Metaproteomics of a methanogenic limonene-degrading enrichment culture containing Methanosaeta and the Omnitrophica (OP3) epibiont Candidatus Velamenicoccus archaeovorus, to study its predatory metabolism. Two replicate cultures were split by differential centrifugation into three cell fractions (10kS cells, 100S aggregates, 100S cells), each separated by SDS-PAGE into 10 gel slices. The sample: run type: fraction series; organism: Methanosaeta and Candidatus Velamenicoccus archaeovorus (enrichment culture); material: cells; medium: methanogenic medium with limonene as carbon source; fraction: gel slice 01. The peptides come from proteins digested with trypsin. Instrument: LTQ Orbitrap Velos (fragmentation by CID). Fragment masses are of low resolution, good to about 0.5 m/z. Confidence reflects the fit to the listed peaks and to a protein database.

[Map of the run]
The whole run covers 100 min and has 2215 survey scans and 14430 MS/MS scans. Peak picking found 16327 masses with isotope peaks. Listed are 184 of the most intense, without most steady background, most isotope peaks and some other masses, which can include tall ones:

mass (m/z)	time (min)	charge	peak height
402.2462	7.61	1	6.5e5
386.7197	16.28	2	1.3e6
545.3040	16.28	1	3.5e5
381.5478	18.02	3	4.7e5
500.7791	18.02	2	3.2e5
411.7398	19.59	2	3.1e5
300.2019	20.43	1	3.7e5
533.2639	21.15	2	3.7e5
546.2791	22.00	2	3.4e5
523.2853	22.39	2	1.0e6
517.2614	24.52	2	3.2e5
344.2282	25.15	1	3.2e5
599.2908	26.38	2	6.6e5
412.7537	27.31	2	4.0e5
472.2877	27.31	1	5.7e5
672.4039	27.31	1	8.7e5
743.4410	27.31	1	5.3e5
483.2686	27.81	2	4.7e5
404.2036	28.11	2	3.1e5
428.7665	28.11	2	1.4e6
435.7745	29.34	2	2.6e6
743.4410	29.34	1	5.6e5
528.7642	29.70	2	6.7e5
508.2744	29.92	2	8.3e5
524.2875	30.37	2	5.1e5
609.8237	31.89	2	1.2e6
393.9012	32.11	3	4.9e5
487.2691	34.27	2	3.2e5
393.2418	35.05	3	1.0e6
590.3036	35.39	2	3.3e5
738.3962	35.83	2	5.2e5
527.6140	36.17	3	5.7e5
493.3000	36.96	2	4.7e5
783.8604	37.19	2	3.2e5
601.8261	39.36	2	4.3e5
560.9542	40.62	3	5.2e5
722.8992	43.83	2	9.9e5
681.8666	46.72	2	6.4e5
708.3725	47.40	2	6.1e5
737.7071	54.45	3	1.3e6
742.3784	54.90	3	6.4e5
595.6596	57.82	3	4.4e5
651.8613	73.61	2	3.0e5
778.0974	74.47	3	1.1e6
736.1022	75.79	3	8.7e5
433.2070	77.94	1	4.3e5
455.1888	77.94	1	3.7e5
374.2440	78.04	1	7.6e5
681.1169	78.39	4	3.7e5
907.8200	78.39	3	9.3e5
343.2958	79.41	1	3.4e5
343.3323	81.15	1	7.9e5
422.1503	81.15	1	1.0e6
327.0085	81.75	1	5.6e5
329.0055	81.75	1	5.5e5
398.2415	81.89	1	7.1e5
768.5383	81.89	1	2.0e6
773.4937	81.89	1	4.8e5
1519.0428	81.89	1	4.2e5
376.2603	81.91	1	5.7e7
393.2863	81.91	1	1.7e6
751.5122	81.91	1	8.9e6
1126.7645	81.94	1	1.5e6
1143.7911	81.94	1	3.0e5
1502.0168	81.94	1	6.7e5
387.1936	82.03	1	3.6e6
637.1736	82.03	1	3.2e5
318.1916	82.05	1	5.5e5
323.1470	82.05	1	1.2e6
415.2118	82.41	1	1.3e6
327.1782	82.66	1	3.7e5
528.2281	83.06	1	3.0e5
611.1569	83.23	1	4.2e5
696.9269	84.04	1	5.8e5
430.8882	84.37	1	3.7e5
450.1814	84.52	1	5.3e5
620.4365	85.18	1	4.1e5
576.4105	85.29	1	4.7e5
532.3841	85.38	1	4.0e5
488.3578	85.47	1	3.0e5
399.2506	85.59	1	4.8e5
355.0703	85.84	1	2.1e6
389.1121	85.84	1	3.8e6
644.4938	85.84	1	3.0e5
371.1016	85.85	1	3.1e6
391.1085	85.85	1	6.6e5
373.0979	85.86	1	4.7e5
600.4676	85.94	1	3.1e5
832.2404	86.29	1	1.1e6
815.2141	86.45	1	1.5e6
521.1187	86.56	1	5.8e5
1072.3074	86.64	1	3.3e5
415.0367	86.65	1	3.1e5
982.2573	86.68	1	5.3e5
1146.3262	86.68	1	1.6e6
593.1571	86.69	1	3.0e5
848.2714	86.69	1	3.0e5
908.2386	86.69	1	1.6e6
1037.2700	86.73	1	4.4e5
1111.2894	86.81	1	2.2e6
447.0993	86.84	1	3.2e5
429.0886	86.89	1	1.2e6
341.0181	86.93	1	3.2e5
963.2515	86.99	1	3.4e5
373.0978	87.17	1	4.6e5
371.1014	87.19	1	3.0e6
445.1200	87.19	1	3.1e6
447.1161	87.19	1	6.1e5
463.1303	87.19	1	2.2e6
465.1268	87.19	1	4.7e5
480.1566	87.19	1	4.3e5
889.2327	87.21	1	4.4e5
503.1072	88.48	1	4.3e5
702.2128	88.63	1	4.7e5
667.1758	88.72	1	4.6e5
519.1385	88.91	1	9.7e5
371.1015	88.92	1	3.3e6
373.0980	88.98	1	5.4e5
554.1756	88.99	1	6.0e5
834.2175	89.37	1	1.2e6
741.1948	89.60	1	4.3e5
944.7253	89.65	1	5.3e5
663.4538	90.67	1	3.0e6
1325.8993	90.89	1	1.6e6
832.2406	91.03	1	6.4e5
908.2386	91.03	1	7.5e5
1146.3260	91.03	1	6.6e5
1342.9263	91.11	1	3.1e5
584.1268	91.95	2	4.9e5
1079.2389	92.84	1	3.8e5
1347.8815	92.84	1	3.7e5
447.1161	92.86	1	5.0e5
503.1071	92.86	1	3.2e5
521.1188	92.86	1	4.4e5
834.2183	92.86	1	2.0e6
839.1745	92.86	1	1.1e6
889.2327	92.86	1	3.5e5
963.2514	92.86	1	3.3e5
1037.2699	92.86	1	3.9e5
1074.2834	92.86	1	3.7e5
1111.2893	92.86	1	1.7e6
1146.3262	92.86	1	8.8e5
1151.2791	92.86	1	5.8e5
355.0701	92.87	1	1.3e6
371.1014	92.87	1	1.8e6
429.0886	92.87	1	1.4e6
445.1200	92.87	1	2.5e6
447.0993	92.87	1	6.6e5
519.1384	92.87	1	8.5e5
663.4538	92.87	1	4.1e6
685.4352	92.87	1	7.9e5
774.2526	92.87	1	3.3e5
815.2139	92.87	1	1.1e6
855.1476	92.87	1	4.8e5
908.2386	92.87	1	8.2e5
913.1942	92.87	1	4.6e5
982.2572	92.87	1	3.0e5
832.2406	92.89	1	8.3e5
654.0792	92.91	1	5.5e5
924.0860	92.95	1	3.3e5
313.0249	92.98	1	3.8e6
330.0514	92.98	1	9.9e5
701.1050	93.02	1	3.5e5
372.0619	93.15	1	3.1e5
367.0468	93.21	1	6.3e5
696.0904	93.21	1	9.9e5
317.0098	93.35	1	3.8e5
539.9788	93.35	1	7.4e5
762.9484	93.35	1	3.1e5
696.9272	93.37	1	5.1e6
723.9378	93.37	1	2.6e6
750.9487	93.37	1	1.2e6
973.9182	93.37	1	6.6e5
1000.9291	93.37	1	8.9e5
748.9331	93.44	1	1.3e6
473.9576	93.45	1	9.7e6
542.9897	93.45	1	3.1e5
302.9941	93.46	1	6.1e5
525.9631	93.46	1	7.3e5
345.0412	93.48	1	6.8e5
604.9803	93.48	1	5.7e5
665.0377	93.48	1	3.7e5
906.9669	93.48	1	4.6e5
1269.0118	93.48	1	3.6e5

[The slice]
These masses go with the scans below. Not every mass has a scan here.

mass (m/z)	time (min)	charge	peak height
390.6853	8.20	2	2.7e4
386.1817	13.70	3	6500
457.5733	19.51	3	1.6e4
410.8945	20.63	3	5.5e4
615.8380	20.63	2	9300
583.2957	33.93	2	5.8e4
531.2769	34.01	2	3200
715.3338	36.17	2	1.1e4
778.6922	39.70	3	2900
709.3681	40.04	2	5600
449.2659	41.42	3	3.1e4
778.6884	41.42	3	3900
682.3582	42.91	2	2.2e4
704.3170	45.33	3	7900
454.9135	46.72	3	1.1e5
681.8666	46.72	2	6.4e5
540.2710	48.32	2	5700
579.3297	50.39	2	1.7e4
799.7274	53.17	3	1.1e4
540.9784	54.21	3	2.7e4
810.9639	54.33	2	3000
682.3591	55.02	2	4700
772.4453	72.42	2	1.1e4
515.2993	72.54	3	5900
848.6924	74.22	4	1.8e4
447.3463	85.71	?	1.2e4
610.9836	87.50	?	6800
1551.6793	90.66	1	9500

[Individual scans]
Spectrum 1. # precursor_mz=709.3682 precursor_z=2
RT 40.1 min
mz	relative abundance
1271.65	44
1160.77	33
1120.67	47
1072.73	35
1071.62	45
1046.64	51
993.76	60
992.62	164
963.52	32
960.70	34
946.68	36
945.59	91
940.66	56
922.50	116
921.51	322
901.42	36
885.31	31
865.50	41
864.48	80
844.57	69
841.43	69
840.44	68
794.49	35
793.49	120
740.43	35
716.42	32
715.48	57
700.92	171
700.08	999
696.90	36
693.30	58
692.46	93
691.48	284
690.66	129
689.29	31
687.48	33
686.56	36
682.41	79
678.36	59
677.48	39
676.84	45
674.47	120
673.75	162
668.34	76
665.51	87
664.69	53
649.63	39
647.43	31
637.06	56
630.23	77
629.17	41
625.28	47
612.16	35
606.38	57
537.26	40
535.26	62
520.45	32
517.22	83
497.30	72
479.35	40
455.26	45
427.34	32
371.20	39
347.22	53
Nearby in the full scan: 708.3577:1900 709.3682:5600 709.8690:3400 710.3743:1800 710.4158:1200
Assignment: APEQAGAYLGIAEK
Confidence in the match: firm, 99%
Next best: none
Identified fragments: 700.08 is p-H2O²⁺; 921.51 is y(9); 992.62 is y(10); 673.75 is y(13)²⁺; 793.49 is y(7); 922.50 is y(9) isotope; 517.22 is y(5); 864.48 is y(8); 497.30 is b(5); 993.76 is y(10) isotope; 347.22 is y(3); 625.28 is b(7); 1120.67 is y(11); 1071.62 is b(11); 1271.65 is b(13); 865.50 is y(8) isotope; 479.35 is b(5)-H2O; 537.26 is b(6)-NH3; 901.42 is b(9); 794.49 is y(7) isotope; 1072.73 is b(11) isotope

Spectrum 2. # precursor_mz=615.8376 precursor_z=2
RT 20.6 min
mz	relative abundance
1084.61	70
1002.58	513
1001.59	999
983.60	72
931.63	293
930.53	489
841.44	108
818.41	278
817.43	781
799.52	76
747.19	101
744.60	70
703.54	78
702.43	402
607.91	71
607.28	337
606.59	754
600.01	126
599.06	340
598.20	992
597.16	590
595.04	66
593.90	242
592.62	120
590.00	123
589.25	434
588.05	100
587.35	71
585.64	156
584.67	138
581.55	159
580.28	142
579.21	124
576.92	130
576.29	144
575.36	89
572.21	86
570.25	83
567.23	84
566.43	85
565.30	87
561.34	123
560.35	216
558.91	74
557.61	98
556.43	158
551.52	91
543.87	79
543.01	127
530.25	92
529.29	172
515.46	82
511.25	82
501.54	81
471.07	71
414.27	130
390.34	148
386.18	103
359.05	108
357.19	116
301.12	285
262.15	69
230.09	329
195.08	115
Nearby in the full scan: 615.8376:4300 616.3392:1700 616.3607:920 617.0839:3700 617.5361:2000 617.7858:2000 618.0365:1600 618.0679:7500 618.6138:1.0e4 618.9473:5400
Assignment: TQAIDAAGIKDK
Confidence in the match: firm, 99%
Next best: none
Identified fragments: 1001.59 is y(10); 817.43 is y(8); 606.59 is p-H2O²⁺; 1002.58 is y(10) isotope; 930.53 is y(9); 702.43 is y(7); 230.09 is b(2); 931.63 is y(9) isotope; 301.12 is b(3); 818.41 is y(8) isotope; 560.35 is y(5); 529.29 is b(5); 390.34 is y(3); 414.27 is b(4); 841.44 is b(9); 386.18 is a(4); 565.30 is y(11)²⁺; 511.25 is b(5)-H2O; 501.54 is y(10)²⁺; 703.54 is y(7) isotope; 799.52 is y(8)-H2O; 983.60 is y(10)-H2O; 1084.61 is b(11); 262.15 is y(2)

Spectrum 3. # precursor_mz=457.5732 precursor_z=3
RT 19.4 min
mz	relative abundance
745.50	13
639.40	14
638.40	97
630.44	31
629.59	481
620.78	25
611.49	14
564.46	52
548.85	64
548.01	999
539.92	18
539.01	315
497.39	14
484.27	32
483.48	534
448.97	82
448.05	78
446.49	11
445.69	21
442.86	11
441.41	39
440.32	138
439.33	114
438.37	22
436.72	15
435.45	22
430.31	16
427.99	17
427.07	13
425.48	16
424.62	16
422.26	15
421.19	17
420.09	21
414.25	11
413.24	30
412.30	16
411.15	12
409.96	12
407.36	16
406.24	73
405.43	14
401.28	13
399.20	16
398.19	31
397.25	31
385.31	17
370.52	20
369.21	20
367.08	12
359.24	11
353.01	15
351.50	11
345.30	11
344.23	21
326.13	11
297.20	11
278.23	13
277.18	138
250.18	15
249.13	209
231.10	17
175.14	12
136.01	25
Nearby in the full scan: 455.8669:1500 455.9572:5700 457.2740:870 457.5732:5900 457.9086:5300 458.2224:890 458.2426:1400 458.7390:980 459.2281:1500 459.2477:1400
Assignment: IYEPQGADKPPR
Confidence in the match: firm, 99%
Next best: none
Identified fragments: 548.01 is y(10)²⁺; 483.48 is y(9)²⁺; 629.59 is y(11)²⁺; 539.01 is y(10)-H2O²⁺; 249.13 is a(2) or y(4)²⁺; 277.18 is b(2); 406.24 is b(3); 136.01 is imm Y; 369.21 is y(3); 407.36 is b(3) isotope

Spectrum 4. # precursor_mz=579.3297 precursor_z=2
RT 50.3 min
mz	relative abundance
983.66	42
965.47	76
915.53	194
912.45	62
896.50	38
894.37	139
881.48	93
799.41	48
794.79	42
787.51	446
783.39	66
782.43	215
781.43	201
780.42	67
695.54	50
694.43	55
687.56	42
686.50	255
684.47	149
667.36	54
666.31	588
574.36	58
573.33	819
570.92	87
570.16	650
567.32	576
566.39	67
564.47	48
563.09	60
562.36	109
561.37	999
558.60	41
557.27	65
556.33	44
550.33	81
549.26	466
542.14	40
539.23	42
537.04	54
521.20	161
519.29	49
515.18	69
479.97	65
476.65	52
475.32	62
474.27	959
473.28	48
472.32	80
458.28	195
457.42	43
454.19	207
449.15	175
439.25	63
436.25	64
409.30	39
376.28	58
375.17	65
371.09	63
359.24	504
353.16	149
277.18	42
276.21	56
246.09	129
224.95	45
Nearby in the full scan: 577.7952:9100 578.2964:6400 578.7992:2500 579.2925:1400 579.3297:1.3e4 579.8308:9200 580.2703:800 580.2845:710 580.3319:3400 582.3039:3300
Assignment: ELQTLVDIAR
Confidence in the match: firm, 99%
Next best: none
Identified fragments: 474.27 is y(4); 573.33 is y(5); 570.16 is p-H2O²⁺; 666.31 is b(6)-H2O; 567.32 is b(5)-H2O; 359.24 is y(3); 787.51 is y(7); 686.50 is y(6); 782.43 is b(7)-NH3; 454.19 is b(4)-H2O; 781.43 is b(7)-H2O; 458.28 is y(8)²⁺; 915.53 is y(8); 353.16 is b(3)-H2O; 684.47 is b(6); 246.09 is y(2); 472.32 is b(4); 965.47 is b(9)-H2O; 783.39 is b(7)-NH3 isotope; 912.45 is b(8); 475.32 is y(4) isotope; 574.36 is y(5) isotope; 799.41 is b(7); 556.33 is y(5)-NH3; 687.56 is y(6) isotope; 983.66 is b(9)

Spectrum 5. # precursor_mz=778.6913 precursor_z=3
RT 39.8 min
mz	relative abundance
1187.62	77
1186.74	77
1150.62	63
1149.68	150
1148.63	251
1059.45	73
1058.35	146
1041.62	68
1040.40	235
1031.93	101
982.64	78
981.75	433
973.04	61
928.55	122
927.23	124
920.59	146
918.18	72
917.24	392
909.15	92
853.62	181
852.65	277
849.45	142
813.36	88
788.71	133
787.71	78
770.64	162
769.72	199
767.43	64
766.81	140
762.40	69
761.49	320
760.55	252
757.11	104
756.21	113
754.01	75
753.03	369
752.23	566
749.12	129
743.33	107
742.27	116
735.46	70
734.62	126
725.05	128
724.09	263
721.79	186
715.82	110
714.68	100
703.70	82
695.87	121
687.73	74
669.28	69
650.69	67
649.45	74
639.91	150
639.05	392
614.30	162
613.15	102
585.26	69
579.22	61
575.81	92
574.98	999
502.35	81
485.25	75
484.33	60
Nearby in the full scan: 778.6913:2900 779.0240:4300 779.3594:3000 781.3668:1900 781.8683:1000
Assignment: EGGEEEEAGGLKPMAAEM[Oxidation]VEVR
Confidence in the match: firm, 98%
Next best: none
Identified fragments: 574.98 is y(10)²⁺; 752.23 is y(14)²⁺; 981.75 is y(18)²⁺; 917.24 is y(17)²⁺ or b(18)²⁺; 639.05 is y(11)²⁺; 761.49 is y(6)-NH3; 852.65 is y(16)²⁺; 724.09 is y(13)²⁺; 1148.63 is y(10); 1149.68 is y(10) isotope; 920.59 is y(8); 1058.35 is b(11); 849.45 is y(7); 734.62 is b(15)-H2O²⁺; 742.27 is b(7)-H2O; 813.36 is b(8)-H2O; 502.35 is y(4) or b(5); 1186.74 is b(12); 649.45 is y(5); 1059.45 is b(11) isotope; 762.40 is y(6)-NH3 isotope

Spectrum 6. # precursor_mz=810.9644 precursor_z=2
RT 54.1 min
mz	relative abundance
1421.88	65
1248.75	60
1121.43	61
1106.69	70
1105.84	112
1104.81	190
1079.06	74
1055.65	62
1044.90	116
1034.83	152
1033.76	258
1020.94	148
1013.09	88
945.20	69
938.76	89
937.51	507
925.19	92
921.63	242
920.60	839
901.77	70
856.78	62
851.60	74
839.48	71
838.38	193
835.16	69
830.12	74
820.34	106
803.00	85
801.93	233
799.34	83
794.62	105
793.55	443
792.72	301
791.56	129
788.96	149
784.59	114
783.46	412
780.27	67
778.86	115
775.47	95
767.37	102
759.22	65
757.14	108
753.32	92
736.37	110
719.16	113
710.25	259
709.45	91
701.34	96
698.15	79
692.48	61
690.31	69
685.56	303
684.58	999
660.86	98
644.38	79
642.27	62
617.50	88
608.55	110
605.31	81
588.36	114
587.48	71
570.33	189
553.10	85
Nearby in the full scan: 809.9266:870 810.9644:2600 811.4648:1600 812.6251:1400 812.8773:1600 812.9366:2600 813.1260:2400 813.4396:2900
Assignment: TTWQAIHVPTIVVR
Confidence in the match: firm, 99%
Next best: none
Identified fragments: 684.58 is y(6); 920.60 is y(8); 937.51 is b(8); 783.46 is y(7); 685.56 is y(6) isotope; 710.25 is y(12)²⁺; 1033.76 is y(9); 921.63 is y(8) isotope; 801.93 is p-H2O²⁺; 838.38 is b(7); 1104.81 is y(10); 570.33 is b(5)-H2O; 1034.83 is y(9) isotope; 784.59 is y(7) isotope; 588.36 is b(5); 1105.84 is y(10) isotope; 820.34 is b(7)-H2O; 701.34 is b(6); 553.10 is y(10)²⁺; 587.48 is y(5); 839.48 is b(7) isotope; 1248.75 is b(11)

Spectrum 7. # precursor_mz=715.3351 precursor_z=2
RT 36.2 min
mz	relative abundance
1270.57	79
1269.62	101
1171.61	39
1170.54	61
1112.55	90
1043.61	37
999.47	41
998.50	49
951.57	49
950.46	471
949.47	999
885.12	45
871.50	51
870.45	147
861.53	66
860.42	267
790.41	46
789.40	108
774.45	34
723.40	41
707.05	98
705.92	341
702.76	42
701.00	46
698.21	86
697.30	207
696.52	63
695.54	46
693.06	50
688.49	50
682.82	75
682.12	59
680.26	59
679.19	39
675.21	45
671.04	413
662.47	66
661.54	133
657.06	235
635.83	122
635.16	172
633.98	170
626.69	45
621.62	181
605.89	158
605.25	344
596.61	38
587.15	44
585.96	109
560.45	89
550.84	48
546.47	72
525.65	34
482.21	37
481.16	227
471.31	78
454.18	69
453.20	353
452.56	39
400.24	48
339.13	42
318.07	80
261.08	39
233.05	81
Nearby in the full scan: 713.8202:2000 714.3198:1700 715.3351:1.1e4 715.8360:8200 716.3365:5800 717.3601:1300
Assignment: YGPYPEYKGDVAA
Confidence in the match: firm, 99%
Next best: none
Identified fragments: 949.47 is y(9); 950.46 is y(9) isotope; 671.04 is b(12)²⁺; 453.20 is a(4); 605.25 is y(11)²⁺; 705.92 is p-H2O²⁺; 481.16 is b(4); 633.98 is y(12)²⁺; 870.45 is b(7); 585.96 is b(10)²⁺; 1269.62 is b(11); 1112.55 is y(10); 560.45 is y(6); 318.07 is b(3); 1270.57 is b(11) isotope; 1170.54 is b(10); 871.50 is b(7) isotope; 998.50 is b(8); 723.40 is y(7); 1171.61 is b(10) isotope; 482.21 is b(4) isotope

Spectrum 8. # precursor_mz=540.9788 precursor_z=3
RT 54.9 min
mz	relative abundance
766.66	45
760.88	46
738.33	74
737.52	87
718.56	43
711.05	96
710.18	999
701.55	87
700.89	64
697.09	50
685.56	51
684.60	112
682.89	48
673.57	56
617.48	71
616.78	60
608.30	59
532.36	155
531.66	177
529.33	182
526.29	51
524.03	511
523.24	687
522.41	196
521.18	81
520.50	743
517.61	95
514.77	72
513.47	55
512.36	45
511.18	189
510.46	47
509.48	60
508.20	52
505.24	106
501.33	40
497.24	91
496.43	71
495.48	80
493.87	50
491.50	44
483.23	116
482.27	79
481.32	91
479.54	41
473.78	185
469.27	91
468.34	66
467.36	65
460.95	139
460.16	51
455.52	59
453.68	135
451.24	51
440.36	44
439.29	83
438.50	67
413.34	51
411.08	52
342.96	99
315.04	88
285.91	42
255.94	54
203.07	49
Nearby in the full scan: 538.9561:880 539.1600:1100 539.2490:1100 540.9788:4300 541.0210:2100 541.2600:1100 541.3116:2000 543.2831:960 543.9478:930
The same neutral mass as scan 6, at another charge. The peaks in common include that scan's b(6), y(6) and y(12)²⁺.
Assignment: TTWQAIHVPTIVVR
Confidence in the match: good, 90%
Next best: none
Identified fragments: 710.18 is y(12)²⁺; 684.60 is y(6); 342.96 is y(6)²⁺; 701.55 is b(6); 685.56 is y(6) isotope

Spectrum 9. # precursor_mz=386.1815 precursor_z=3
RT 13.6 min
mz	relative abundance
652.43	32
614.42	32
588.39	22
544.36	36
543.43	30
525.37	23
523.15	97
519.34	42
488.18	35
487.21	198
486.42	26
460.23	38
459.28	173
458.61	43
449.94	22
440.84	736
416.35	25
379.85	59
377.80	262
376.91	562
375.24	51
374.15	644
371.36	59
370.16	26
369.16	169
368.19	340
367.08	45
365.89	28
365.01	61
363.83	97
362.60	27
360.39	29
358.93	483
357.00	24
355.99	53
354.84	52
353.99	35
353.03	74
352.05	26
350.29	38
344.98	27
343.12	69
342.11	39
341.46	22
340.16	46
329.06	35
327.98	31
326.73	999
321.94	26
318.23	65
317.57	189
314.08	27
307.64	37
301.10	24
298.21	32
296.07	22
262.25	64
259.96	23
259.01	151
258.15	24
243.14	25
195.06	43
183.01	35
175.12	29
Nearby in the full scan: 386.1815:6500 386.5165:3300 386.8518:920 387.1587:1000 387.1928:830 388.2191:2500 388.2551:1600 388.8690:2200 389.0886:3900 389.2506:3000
Assignment: EM[Oxidation]DIEHPAAK
Confidence in the match: speculative, 30%
Next best: other, fair, 70%
Identified fragments: 326.73 is y(6)²⁺; 440.84 is y(8)²⁺; 374.15 is b(3)-H2O or y(7)-H2O²⁺; 368.19 is y(4)-H2O; 487.21 is b(4)-H2O; 317.57 is b(5)²⁺; 259.01 is b(2)-H2O; 523.15 is y(5); 488.18 is b(4)-H2O isotope; 652.43 is y(6)

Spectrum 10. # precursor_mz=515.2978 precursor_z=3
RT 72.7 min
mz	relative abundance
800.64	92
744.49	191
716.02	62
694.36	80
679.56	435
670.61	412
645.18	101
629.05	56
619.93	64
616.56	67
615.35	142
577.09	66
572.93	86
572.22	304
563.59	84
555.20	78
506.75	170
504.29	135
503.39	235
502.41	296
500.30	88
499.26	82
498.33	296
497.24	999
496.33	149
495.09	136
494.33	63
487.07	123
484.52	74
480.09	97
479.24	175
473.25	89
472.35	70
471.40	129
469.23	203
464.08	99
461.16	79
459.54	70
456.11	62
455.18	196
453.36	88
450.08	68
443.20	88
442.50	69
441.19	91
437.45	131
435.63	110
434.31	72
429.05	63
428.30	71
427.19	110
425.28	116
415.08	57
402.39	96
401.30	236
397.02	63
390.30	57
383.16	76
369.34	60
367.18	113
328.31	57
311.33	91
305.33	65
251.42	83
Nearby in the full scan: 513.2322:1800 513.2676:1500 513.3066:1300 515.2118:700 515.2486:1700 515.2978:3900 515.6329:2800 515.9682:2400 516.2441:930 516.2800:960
Assignment: SVVDPFVGQLTILR
Confidence in the match: firm, 99%
Next best: none
Identified fragments: 679.56 is y(12)²⁺; 670.61 is y(12)-H2O²⁺; 572.22 is b(11)²⁺ or y(10)²⁺; 502.41 is y(4); 744.49 is b(7); 615.35 is y(5); 800.64 is y(7); 563.59 is b(11)-H2O²⁺ or y(10)-H2O²⁺; 619.93 is b(12)-H2O²⁺; 629.05 is b(12)²⁺

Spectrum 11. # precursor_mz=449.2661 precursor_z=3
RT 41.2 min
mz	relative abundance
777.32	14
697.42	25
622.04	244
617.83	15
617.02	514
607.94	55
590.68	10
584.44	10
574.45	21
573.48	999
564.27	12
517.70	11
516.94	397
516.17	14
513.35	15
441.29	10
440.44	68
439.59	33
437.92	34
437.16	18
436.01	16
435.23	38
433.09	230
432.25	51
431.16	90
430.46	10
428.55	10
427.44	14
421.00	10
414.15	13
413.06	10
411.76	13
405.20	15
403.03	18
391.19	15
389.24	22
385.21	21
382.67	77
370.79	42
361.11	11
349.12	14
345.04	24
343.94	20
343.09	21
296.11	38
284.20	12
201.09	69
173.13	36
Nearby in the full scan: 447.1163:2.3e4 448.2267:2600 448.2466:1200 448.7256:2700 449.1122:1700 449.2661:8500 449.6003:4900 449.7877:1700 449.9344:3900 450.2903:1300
Assignment: LSIYEGGLKPIR
Confidence in the match: firm, 99%
Next best: none
Identified fragments: 573.48 is y(10)²⁺; 617.02 is y(11)²⁺; 516.94 is y(9)²⁺; 382.67 is y(10)³⁺; 201.09 is b(2); 607.94 is y(11)-H2O²⁺; 370.79 is y(7)²⁺; 435.23 is y(8)²⁺; 296.11 is b(3)-H2O; 173.13 is a(2); 345.04 is y(9)³⁺; 385.21 is y(3)

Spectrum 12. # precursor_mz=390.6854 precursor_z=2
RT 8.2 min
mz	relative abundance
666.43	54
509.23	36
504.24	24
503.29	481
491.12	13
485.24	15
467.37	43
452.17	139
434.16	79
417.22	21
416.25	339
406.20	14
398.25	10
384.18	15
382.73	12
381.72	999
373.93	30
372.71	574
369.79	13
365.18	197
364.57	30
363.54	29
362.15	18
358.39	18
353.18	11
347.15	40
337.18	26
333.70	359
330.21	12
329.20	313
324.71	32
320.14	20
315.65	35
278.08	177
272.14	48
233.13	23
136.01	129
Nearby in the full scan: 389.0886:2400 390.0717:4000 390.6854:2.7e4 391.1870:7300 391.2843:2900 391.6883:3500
Assignment: GGYSSGPR
Confidence in the match: firm, 99%
Next best: none
Identified fragments: 381.72 is p-H2O²⁺; 503.29 is y(5); 333.70 is y(6)²⁺; 416.25 is y(4); 329.20 is y(3); 365.18 is b(4); 278.08 is b(3); 452.17 is b(5); 136.01 is imm Y; 434.16 is b(5)-H2O; 666.43 is y(6); 272.14 is y(2); 347.15 is b(4)-H2O; 509.23 is b(6); 324.71 is y(6)-H2O²⁺; 337.18 is a(4); 504.24 is y(5) isotope; 417.22 is y(4) isotope

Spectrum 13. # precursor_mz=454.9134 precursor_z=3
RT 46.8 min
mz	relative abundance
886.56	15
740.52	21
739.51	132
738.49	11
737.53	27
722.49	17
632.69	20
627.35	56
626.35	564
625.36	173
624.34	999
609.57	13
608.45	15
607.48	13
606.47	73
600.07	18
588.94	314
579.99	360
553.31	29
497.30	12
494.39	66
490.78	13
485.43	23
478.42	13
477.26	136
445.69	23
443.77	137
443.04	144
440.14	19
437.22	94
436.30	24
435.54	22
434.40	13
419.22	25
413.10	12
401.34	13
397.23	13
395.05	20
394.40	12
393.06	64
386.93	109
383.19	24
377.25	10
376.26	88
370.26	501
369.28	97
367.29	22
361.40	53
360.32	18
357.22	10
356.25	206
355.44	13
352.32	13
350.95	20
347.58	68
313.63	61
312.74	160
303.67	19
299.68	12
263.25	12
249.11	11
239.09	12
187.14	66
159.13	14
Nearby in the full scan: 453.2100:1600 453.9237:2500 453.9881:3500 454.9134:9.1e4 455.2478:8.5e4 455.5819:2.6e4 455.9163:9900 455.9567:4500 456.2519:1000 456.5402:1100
Assignment: VSPVNEIFTGTAK
Confidence in the match: firm, 99%
Next best: none
Identified fragments: 624.34 is y(6); 626.35 is b(6); 370.26 is b(7)²⁺; 579.99 is y(11)-H2O²⁺; 588.94 is y(11)²⁺; 625.36 is y(6) isotope; 312.74 is y(6)²⁺; 443.77 is b(8)²⁺; 477.26 is y(5); 739.51 is b(7); 369.28 is y(7)²⁺; 376.26 is y(4); 494.39 is b(9)²⁺; 187.14 is b(2); 627.35 is b(6) isotope; 737.53 is y(7); 383.19 is b(4); 485.43 is b(9)-H2O²⁺; 740.52 is b(7) isotope; 478.42 is y(5) isotope; 738.49 is y(7) isotope; 377.25 is y(4) isotope

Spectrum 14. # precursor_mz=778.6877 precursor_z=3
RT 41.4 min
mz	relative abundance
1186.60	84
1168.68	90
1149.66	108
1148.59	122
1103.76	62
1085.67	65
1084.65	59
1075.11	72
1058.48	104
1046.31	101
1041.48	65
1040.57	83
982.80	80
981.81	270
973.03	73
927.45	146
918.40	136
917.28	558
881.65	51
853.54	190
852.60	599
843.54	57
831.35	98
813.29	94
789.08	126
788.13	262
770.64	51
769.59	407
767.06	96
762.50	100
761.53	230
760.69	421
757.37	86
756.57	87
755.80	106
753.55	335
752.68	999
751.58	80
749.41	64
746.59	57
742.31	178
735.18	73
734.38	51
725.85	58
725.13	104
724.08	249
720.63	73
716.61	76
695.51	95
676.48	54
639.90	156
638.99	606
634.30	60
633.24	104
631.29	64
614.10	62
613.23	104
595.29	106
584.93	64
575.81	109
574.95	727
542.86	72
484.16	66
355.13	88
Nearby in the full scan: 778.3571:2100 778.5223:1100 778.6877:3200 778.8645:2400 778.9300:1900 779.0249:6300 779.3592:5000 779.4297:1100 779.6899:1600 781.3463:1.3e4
The same precursor as scan 5, but 2 min later. A modification may sit on another residue here, which would move the fragments between the two sites. Recurring here: that scan's b(12), y(10), y(10)²⁺, y(11)²⁺, y(13)²⁺, y(14)²⁺, y(16)²⁺ and y(18)²⁺.
Assignment: EGGEEEEAGGLKPM[Oxidation]AAEMVEVR
Confidence in the match: good, 95%
Next best: EGGEEEEAGGLKPMAAEM[Oxidation]VEVR, speculative, 5%
Identified fragments (first sequence): 752.68 is y(14)²⁺; 574.95 is y(10)²⁺; 638.99 is y(11)²⁺; 852.60 is y(16)²⁺; 917.28 is y(17)²⁺ or b(18)²⁺; 981.81 is y(18)²⁺; 788.13 is y(15)²⁺; 724.08 is y(13)²⁺; 742.31 is b(7)-H2O or b(15)-H2O²⁺; 927.45 is b(10)-H2O; 1148.59 is y(10); 1149.66 is y(10) isotope; 613.23 is b(6)-H2O; 1058.48 is b(11); 633.24 is y(5); 1046.31 is y(19)²⁺; 831.35 is b(8); 695.51 is y(12)²⁺; 813.29 is b(8)-H2O; 355.13 is b(4)-H2O; 1186.60 is b(12); 751.58 is b(15)²⁺; 631.29 is b(6); 584.93 is b(12)-H2O²⁺

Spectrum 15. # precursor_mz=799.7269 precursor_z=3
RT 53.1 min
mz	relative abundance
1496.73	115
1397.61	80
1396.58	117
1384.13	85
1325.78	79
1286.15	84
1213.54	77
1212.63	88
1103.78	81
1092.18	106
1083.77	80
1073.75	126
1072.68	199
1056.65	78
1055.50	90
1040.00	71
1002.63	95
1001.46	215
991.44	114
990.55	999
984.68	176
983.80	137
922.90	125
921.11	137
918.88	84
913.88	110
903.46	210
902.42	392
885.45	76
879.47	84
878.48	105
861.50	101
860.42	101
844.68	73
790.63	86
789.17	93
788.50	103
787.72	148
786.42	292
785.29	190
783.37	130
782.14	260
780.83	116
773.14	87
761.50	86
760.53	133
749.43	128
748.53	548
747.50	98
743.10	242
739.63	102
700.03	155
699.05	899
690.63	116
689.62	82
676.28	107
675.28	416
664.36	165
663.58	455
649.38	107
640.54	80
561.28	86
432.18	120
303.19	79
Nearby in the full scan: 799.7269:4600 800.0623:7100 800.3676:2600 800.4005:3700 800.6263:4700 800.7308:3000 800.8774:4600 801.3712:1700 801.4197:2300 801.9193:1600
Assignment: LTAYENSVYGNIAVVQNEEQR
Confidence in the match: firm, 99%
Next best: none
Identified fragments: 699.05 is b(13)²⁺; 748.53 is b(14)²⁺; 663.58 is b(12)²⁺; 675.28 is y(5); 902.42 is y(7); 1001.46 is y(8); 903.46 is y(7) isotope; 785.29 is y(6)-H2O; 983.80 is b(18)²⁺; 760.53 is y(13)²⁺; 432.18 is y(3); 1396.58 is b(13); 676.28 is y(5) isotope; 1092.18 is y(19)²⁺; 878.48 is b(8); 860.42 is b(8)-H2O; 1002.63 is y(8) isotope; 1055.50 is y(9)-NH3; 1212.63 is b(11); 561.28 is y(4); 918.88 is b(17)²⁺; 1397.61 is b(13) isotope; 1083.77 is y(19)-NH3²⁺; 303.19 is y(2); 1325.78 is b(12); 1213.54 is b(11) isotope; 885.45 is y(7)-NH3; 844.68 is y(15)-H2O²⁺

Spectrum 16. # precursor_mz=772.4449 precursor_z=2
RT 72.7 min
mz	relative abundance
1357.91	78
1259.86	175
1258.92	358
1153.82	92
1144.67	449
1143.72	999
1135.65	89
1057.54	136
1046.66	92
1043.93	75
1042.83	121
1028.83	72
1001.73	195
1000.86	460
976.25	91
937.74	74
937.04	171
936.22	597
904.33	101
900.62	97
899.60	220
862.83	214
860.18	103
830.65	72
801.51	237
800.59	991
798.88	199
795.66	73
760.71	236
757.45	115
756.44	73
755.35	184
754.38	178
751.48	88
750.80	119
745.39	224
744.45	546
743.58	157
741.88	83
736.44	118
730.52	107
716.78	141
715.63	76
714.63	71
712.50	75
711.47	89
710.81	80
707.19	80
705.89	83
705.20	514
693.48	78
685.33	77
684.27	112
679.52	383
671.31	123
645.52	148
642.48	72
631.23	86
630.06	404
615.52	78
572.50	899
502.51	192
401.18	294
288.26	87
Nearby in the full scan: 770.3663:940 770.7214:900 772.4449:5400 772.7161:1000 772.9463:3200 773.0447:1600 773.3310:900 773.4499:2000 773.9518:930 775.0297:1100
The same neutral mass as scan 10, in a different charge state and at about the same time. Recurring here: that scan's b(7), y(4), y(5), y(7) and y(12)²⁺.
Assignment: SVVDPFVGQLTILR
Confidence in the match: firm, 99%
Next best: none
Identified fragments: 1143.72 is y(10); 800.59 is y(7); 572.50 is y(10)²⁺; 744.45 is b(7); 1144.67 is y(10) isotope; 630.06 is y(11)²⁺; 679.52 is y(12)²⁺; 1258.92 is y(11); 801.51 is b(8); 745.39 is b(7) isotope; 899.60 is y(8); 502.51 is y(4); 1259.86 is y(11) isotope; 743.58 is y(6); 645.52 is b(6); 900.62 is y(8) isotope; 1046.66 is y(9); 288.26 is y(2); 615.52 is y(5); 1357.91 is y(12); 1028.83 is y(9)-H2O

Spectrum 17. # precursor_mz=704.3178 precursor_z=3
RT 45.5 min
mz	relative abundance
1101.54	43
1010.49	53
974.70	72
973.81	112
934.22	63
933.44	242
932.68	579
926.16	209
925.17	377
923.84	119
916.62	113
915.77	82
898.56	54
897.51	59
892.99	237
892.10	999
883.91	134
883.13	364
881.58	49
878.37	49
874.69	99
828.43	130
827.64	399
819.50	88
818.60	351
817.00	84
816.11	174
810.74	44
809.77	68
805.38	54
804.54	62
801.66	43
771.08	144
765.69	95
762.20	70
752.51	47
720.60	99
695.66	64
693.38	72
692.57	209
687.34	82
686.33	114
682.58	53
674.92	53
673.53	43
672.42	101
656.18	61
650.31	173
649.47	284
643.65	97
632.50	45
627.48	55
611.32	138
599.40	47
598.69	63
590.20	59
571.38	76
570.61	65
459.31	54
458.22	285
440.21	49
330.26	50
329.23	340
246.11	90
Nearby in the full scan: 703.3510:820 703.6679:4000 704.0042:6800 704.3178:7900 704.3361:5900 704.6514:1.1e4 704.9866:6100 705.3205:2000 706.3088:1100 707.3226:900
Assignment: HEGGDWTNLGENETLEPGR
Confidence in the match: firm, 99%
Next best: none
Identified fragments: 892.10 is b(16)²⁺; 827.64 is b(15)²⁺; 883.13 is b(16)-H2O²⁺; 818.60 is b(15)-H2O²⁺; 329.23 is y(3); 458.22 is y(4); 771.08 is b(14)²⁺; 672.42 is y(6); 720.60 is b(13)²⁺; 571.38 is y(5); 459.31 is y(4) isotope; 1010.49 is b(9); 673.53 is y(6) isotope; 1101.54 is y(10)

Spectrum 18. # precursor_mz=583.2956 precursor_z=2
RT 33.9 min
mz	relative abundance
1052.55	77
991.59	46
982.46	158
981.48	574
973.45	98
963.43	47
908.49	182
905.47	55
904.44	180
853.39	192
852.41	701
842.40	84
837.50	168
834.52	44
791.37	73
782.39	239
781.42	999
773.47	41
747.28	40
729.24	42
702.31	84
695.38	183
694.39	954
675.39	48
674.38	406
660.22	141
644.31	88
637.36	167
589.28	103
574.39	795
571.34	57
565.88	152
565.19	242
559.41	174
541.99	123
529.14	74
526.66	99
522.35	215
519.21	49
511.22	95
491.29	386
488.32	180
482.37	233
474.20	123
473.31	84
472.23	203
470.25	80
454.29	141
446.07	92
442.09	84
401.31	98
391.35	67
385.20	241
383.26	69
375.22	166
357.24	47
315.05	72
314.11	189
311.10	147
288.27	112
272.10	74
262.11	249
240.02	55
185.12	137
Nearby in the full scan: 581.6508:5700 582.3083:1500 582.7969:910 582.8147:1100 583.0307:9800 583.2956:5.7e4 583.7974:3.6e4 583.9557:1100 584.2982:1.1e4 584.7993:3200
Assignment: LAEASGDFISR
Confidence in the match: firm, 99%
Next best: none
Identified fragments: 781.42 is y(7); 694.39 is y(6); 574.39 is p-H2O²⁺; 852.41 is y(8); 981.48 is y(9); 491.29 is y(9)²⁺; 262.11 is y(2); 385.20 is b(4); 782.39 is y(7) isotope; 522.35 is y(4); 472.23 is b(5); 853.39 is y(8) isotope; 314.11 is b(3); 695.38 is y(6) isotope; 904.44 is b(9); 637.36 is y(5); 375.22 is y(3); 982.46 is y(9) isotope; 454.29 is b(5)-H2O; 185.12 is b(2); 526.66 is y(10)²⁺; 973.45 is b(10)-H2O; 511.22 is b(6)-H2O; 644.31 is b(7); 473.31 is b(5) isotope; 1052.55 is y(10); 529.14 is b(6); 791.37 is b(8); 391.35 is y(7)²⁺; 905.47 is b(9) isotope; 991.59 is b(10); 834.52 is y(8)-H2O; 773.47 is b(8)-H2O

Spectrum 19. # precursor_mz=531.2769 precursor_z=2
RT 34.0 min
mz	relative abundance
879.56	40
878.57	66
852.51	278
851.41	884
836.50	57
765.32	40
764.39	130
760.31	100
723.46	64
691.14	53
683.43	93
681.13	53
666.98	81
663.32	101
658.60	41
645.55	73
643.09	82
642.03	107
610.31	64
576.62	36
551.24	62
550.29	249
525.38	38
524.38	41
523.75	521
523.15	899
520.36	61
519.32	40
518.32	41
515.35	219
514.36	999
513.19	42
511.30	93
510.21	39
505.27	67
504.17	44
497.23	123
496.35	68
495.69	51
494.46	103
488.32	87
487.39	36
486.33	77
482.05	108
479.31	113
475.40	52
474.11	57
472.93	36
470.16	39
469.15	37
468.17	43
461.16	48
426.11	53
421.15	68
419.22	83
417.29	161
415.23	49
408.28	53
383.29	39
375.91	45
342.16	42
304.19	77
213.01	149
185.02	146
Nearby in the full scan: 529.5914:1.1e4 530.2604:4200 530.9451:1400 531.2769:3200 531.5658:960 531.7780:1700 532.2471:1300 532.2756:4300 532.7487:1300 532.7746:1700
Assignment: none found

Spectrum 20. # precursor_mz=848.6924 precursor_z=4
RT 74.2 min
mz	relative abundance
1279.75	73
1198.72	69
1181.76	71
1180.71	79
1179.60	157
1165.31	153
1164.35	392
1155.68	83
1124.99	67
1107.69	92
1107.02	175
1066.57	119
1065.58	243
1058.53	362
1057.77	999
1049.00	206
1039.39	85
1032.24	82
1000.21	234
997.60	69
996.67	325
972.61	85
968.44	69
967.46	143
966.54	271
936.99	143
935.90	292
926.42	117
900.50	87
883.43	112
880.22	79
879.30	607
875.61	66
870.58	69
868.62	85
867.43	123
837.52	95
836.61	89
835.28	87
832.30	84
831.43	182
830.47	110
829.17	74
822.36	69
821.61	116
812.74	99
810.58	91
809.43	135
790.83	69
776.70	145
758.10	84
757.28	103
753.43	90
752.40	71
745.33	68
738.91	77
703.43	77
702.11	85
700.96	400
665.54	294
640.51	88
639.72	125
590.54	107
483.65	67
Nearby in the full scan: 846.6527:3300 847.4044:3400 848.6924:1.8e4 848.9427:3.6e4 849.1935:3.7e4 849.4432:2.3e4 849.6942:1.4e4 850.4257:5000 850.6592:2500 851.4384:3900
Assignment: LPLAEEVDVVNVDELDQLAGQDGKVEINELK
Confidence in the match: firm, 99%
Next best: none
Identified fragments: 1057.77 is y(19)²⁺; 879.30 is y(16)²⁺; 700.96 is y(13)²⁺; 1164.35 is y(21)²⁺; 996.67 is b(18)²⁺; 665.54 is y(12)²⁺; 935.90 is y(17)²⁺; 966.54 is b(9); 1065.58 is b(10); 1000.21 is y(18)²⁺ or y(27)³⁺; 1107.02 is y(20)²⁺; 1179.60 is b(11); 776.70 is y(21)³⁺; 967.46 is b(9) isotope; 809.43 is b(15)-H2O²⁺ or y(22)³⁺; 867.43 is b(8); 1066.57 is b(10) isotope; 821.61 is y(15)²⁺; 868.62 is b(8) isotope; 972.61 is y(8); 1032.24 is b(19)²⁺; 1180.71 is b(11) isotope; 752.40 is b(7); 745.33 is y(6)

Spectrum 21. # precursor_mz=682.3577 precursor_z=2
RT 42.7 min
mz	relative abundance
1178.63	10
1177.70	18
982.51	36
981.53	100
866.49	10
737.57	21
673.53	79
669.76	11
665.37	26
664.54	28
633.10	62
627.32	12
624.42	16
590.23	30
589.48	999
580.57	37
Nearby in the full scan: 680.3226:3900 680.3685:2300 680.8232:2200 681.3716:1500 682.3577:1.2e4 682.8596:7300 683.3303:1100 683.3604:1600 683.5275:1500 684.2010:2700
Assignment: VSPVN[Deamidated]EIFTGTAK
Confidence in the match: firm, 98%
Next best: none
Identified fragments: 589.48 is y(11)²⁺; 981.53 is y(9); 673.53 is p-H2O²⁺; 633.10 is y(12)²⁺; 580.57 is y(11)-H2O²⁺; 982.51 is y(9) isotope; 737.57 is y(7); 1177.70 is y(11); 624.42 is y(6); 627.32 is b(6); 1178.63 is y(11) isotope; 866.49 is y(8)

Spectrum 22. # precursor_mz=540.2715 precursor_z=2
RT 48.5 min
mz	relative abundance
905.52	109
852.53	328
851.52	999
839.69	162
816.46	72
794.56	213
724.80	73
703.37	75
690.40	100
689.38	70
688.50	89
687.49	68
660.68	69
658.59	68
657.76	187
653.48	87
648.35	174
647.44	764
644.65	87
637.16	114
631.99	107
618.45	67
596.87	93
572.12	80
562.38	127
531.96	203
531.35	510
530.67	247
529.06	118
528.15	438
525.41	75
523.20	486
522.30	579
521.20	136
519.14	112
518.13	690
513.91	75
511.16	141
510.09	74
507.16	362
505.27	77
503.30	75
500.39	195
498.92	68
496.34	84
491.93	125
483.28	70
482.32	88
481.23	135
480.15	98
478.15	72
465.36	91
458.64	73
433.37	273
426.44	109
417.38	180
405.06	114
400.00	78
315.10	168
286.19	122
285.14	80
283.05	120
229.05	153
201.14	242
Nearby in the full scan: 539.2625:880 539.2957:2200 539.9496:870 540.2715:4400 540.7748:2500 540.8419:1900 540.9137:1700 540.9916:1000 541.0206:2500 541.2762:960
Assignment: DLGFETEIR
Confidence in the match: firm, 99%
Next best: none
Identified fragments: 851.52 is y(7); 647.44 is y(5); 531.35 is p-H2O²⁺; 852.53 is y(7) isotope; 433.37 is b(4); 201.14 is a(2); 794.56 is y(6); 500.39 is y(4)-H2O; 417.38 is y(3); 648.35 is y(5) isotope; 562.38 is b(5); 286.19 is b(3); 905.52 is b(8); 426.44 is y(7)²⁺

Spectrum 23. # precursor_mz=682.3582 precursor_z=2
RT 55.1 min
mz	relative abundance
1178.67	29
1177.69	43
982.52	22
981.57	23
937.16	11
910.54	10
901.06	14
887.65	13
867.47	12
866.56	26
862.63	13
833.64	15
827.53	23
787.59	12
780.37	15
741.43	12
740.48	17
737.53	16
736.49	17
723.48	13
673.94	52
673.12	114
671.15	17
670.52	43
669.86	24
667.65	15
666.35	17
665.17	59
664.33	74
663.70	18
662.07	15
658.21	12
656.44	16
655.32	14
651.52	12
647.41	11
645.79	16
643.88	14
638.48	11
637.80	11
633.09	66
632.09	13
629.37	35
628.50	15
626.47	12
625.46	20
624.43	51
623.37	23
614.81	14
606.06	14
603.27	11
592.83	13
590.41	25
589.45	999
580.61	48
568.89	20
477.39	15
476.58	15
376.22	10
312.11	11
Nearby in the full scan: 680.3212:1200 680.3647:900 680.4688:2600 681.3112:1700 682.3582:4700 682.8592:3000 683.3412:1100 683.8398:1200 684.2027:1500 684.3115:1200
Same precursor as scan 21, but 12 min later. The peaks in common include that scan's y(6), y(8), y(9), y(11), y(11)²⁺ and y(12)²⁺.
Assignment: VSPVN[Deamidated]EIFTGTAK
Confidence in the match: good, 95%
Next best: none
Identified fragments: 589.45 is y(11)²⁺; 673.12 is p-H2O²⁺; 633.09 is y(12)²⁺; 624.43 is y(6); 580.61 is y(11)-H2O²⁺; 1177.69 is y(11); 1178.67 is y(11) isotope; 866.56 is y(8); 981.57 is y(9); 625.46 is y(6) isotope; 867.47 is y(8) isotope

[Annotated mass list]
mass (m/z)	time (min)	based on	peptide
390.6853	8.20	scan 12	GGYSSGPR
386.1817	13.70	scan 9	EM[Oxidation]DIEHPAAK (only a guess)
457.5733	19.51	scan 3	IYEPQGADKPPR
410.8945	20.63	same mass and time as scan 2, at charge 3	TQAIDAAGIKDK
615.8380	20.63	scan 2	TQAIDAAGIKDK
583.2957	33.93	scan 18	LAEASGDFISR
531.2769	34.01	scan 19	unknown
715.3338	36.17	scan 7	YGPYPEYKGDVAA
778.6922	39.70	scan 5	EGGEEEEAGGLKPMAAEM[Oxidation]VEVR
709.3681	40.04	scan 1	APEQAGAYLGIAEK
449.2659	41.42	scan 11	LSIYEGGLKPIR
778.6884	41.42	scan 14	EGGEEEEAGGLKPM[Oxidation]AAEMVEVR (site uncertain)
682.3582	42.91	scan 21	VSPVN[Deamidated]EIFTGTAK
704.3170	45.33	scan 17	HEGGDWTNLGENETLEPGR
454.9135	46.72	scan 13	VSPVNEIFTGTAK
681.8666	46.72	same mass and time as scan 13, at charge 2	VSPVNEIFTGTAK
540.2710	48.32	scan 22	DLGFETEIR
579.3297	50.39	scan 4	ELQTLVDIAR
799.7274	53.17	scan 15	LTAYENSVYGNIAVVQNEEQR
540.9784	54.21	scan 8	TTWQAIHVPTIVVR
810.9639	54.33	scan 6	TTWQAIHVPTIVVR
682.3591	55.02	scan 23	VSPVN[Deamidated]EIFTGTAK
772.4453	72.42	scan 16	SVVDPFVGQLTILR
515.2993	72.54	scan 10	SVVDPFVGQLTILR
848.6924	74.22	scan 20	LPLAEEVDVVNVDELDQLAGQDGKVEINELK
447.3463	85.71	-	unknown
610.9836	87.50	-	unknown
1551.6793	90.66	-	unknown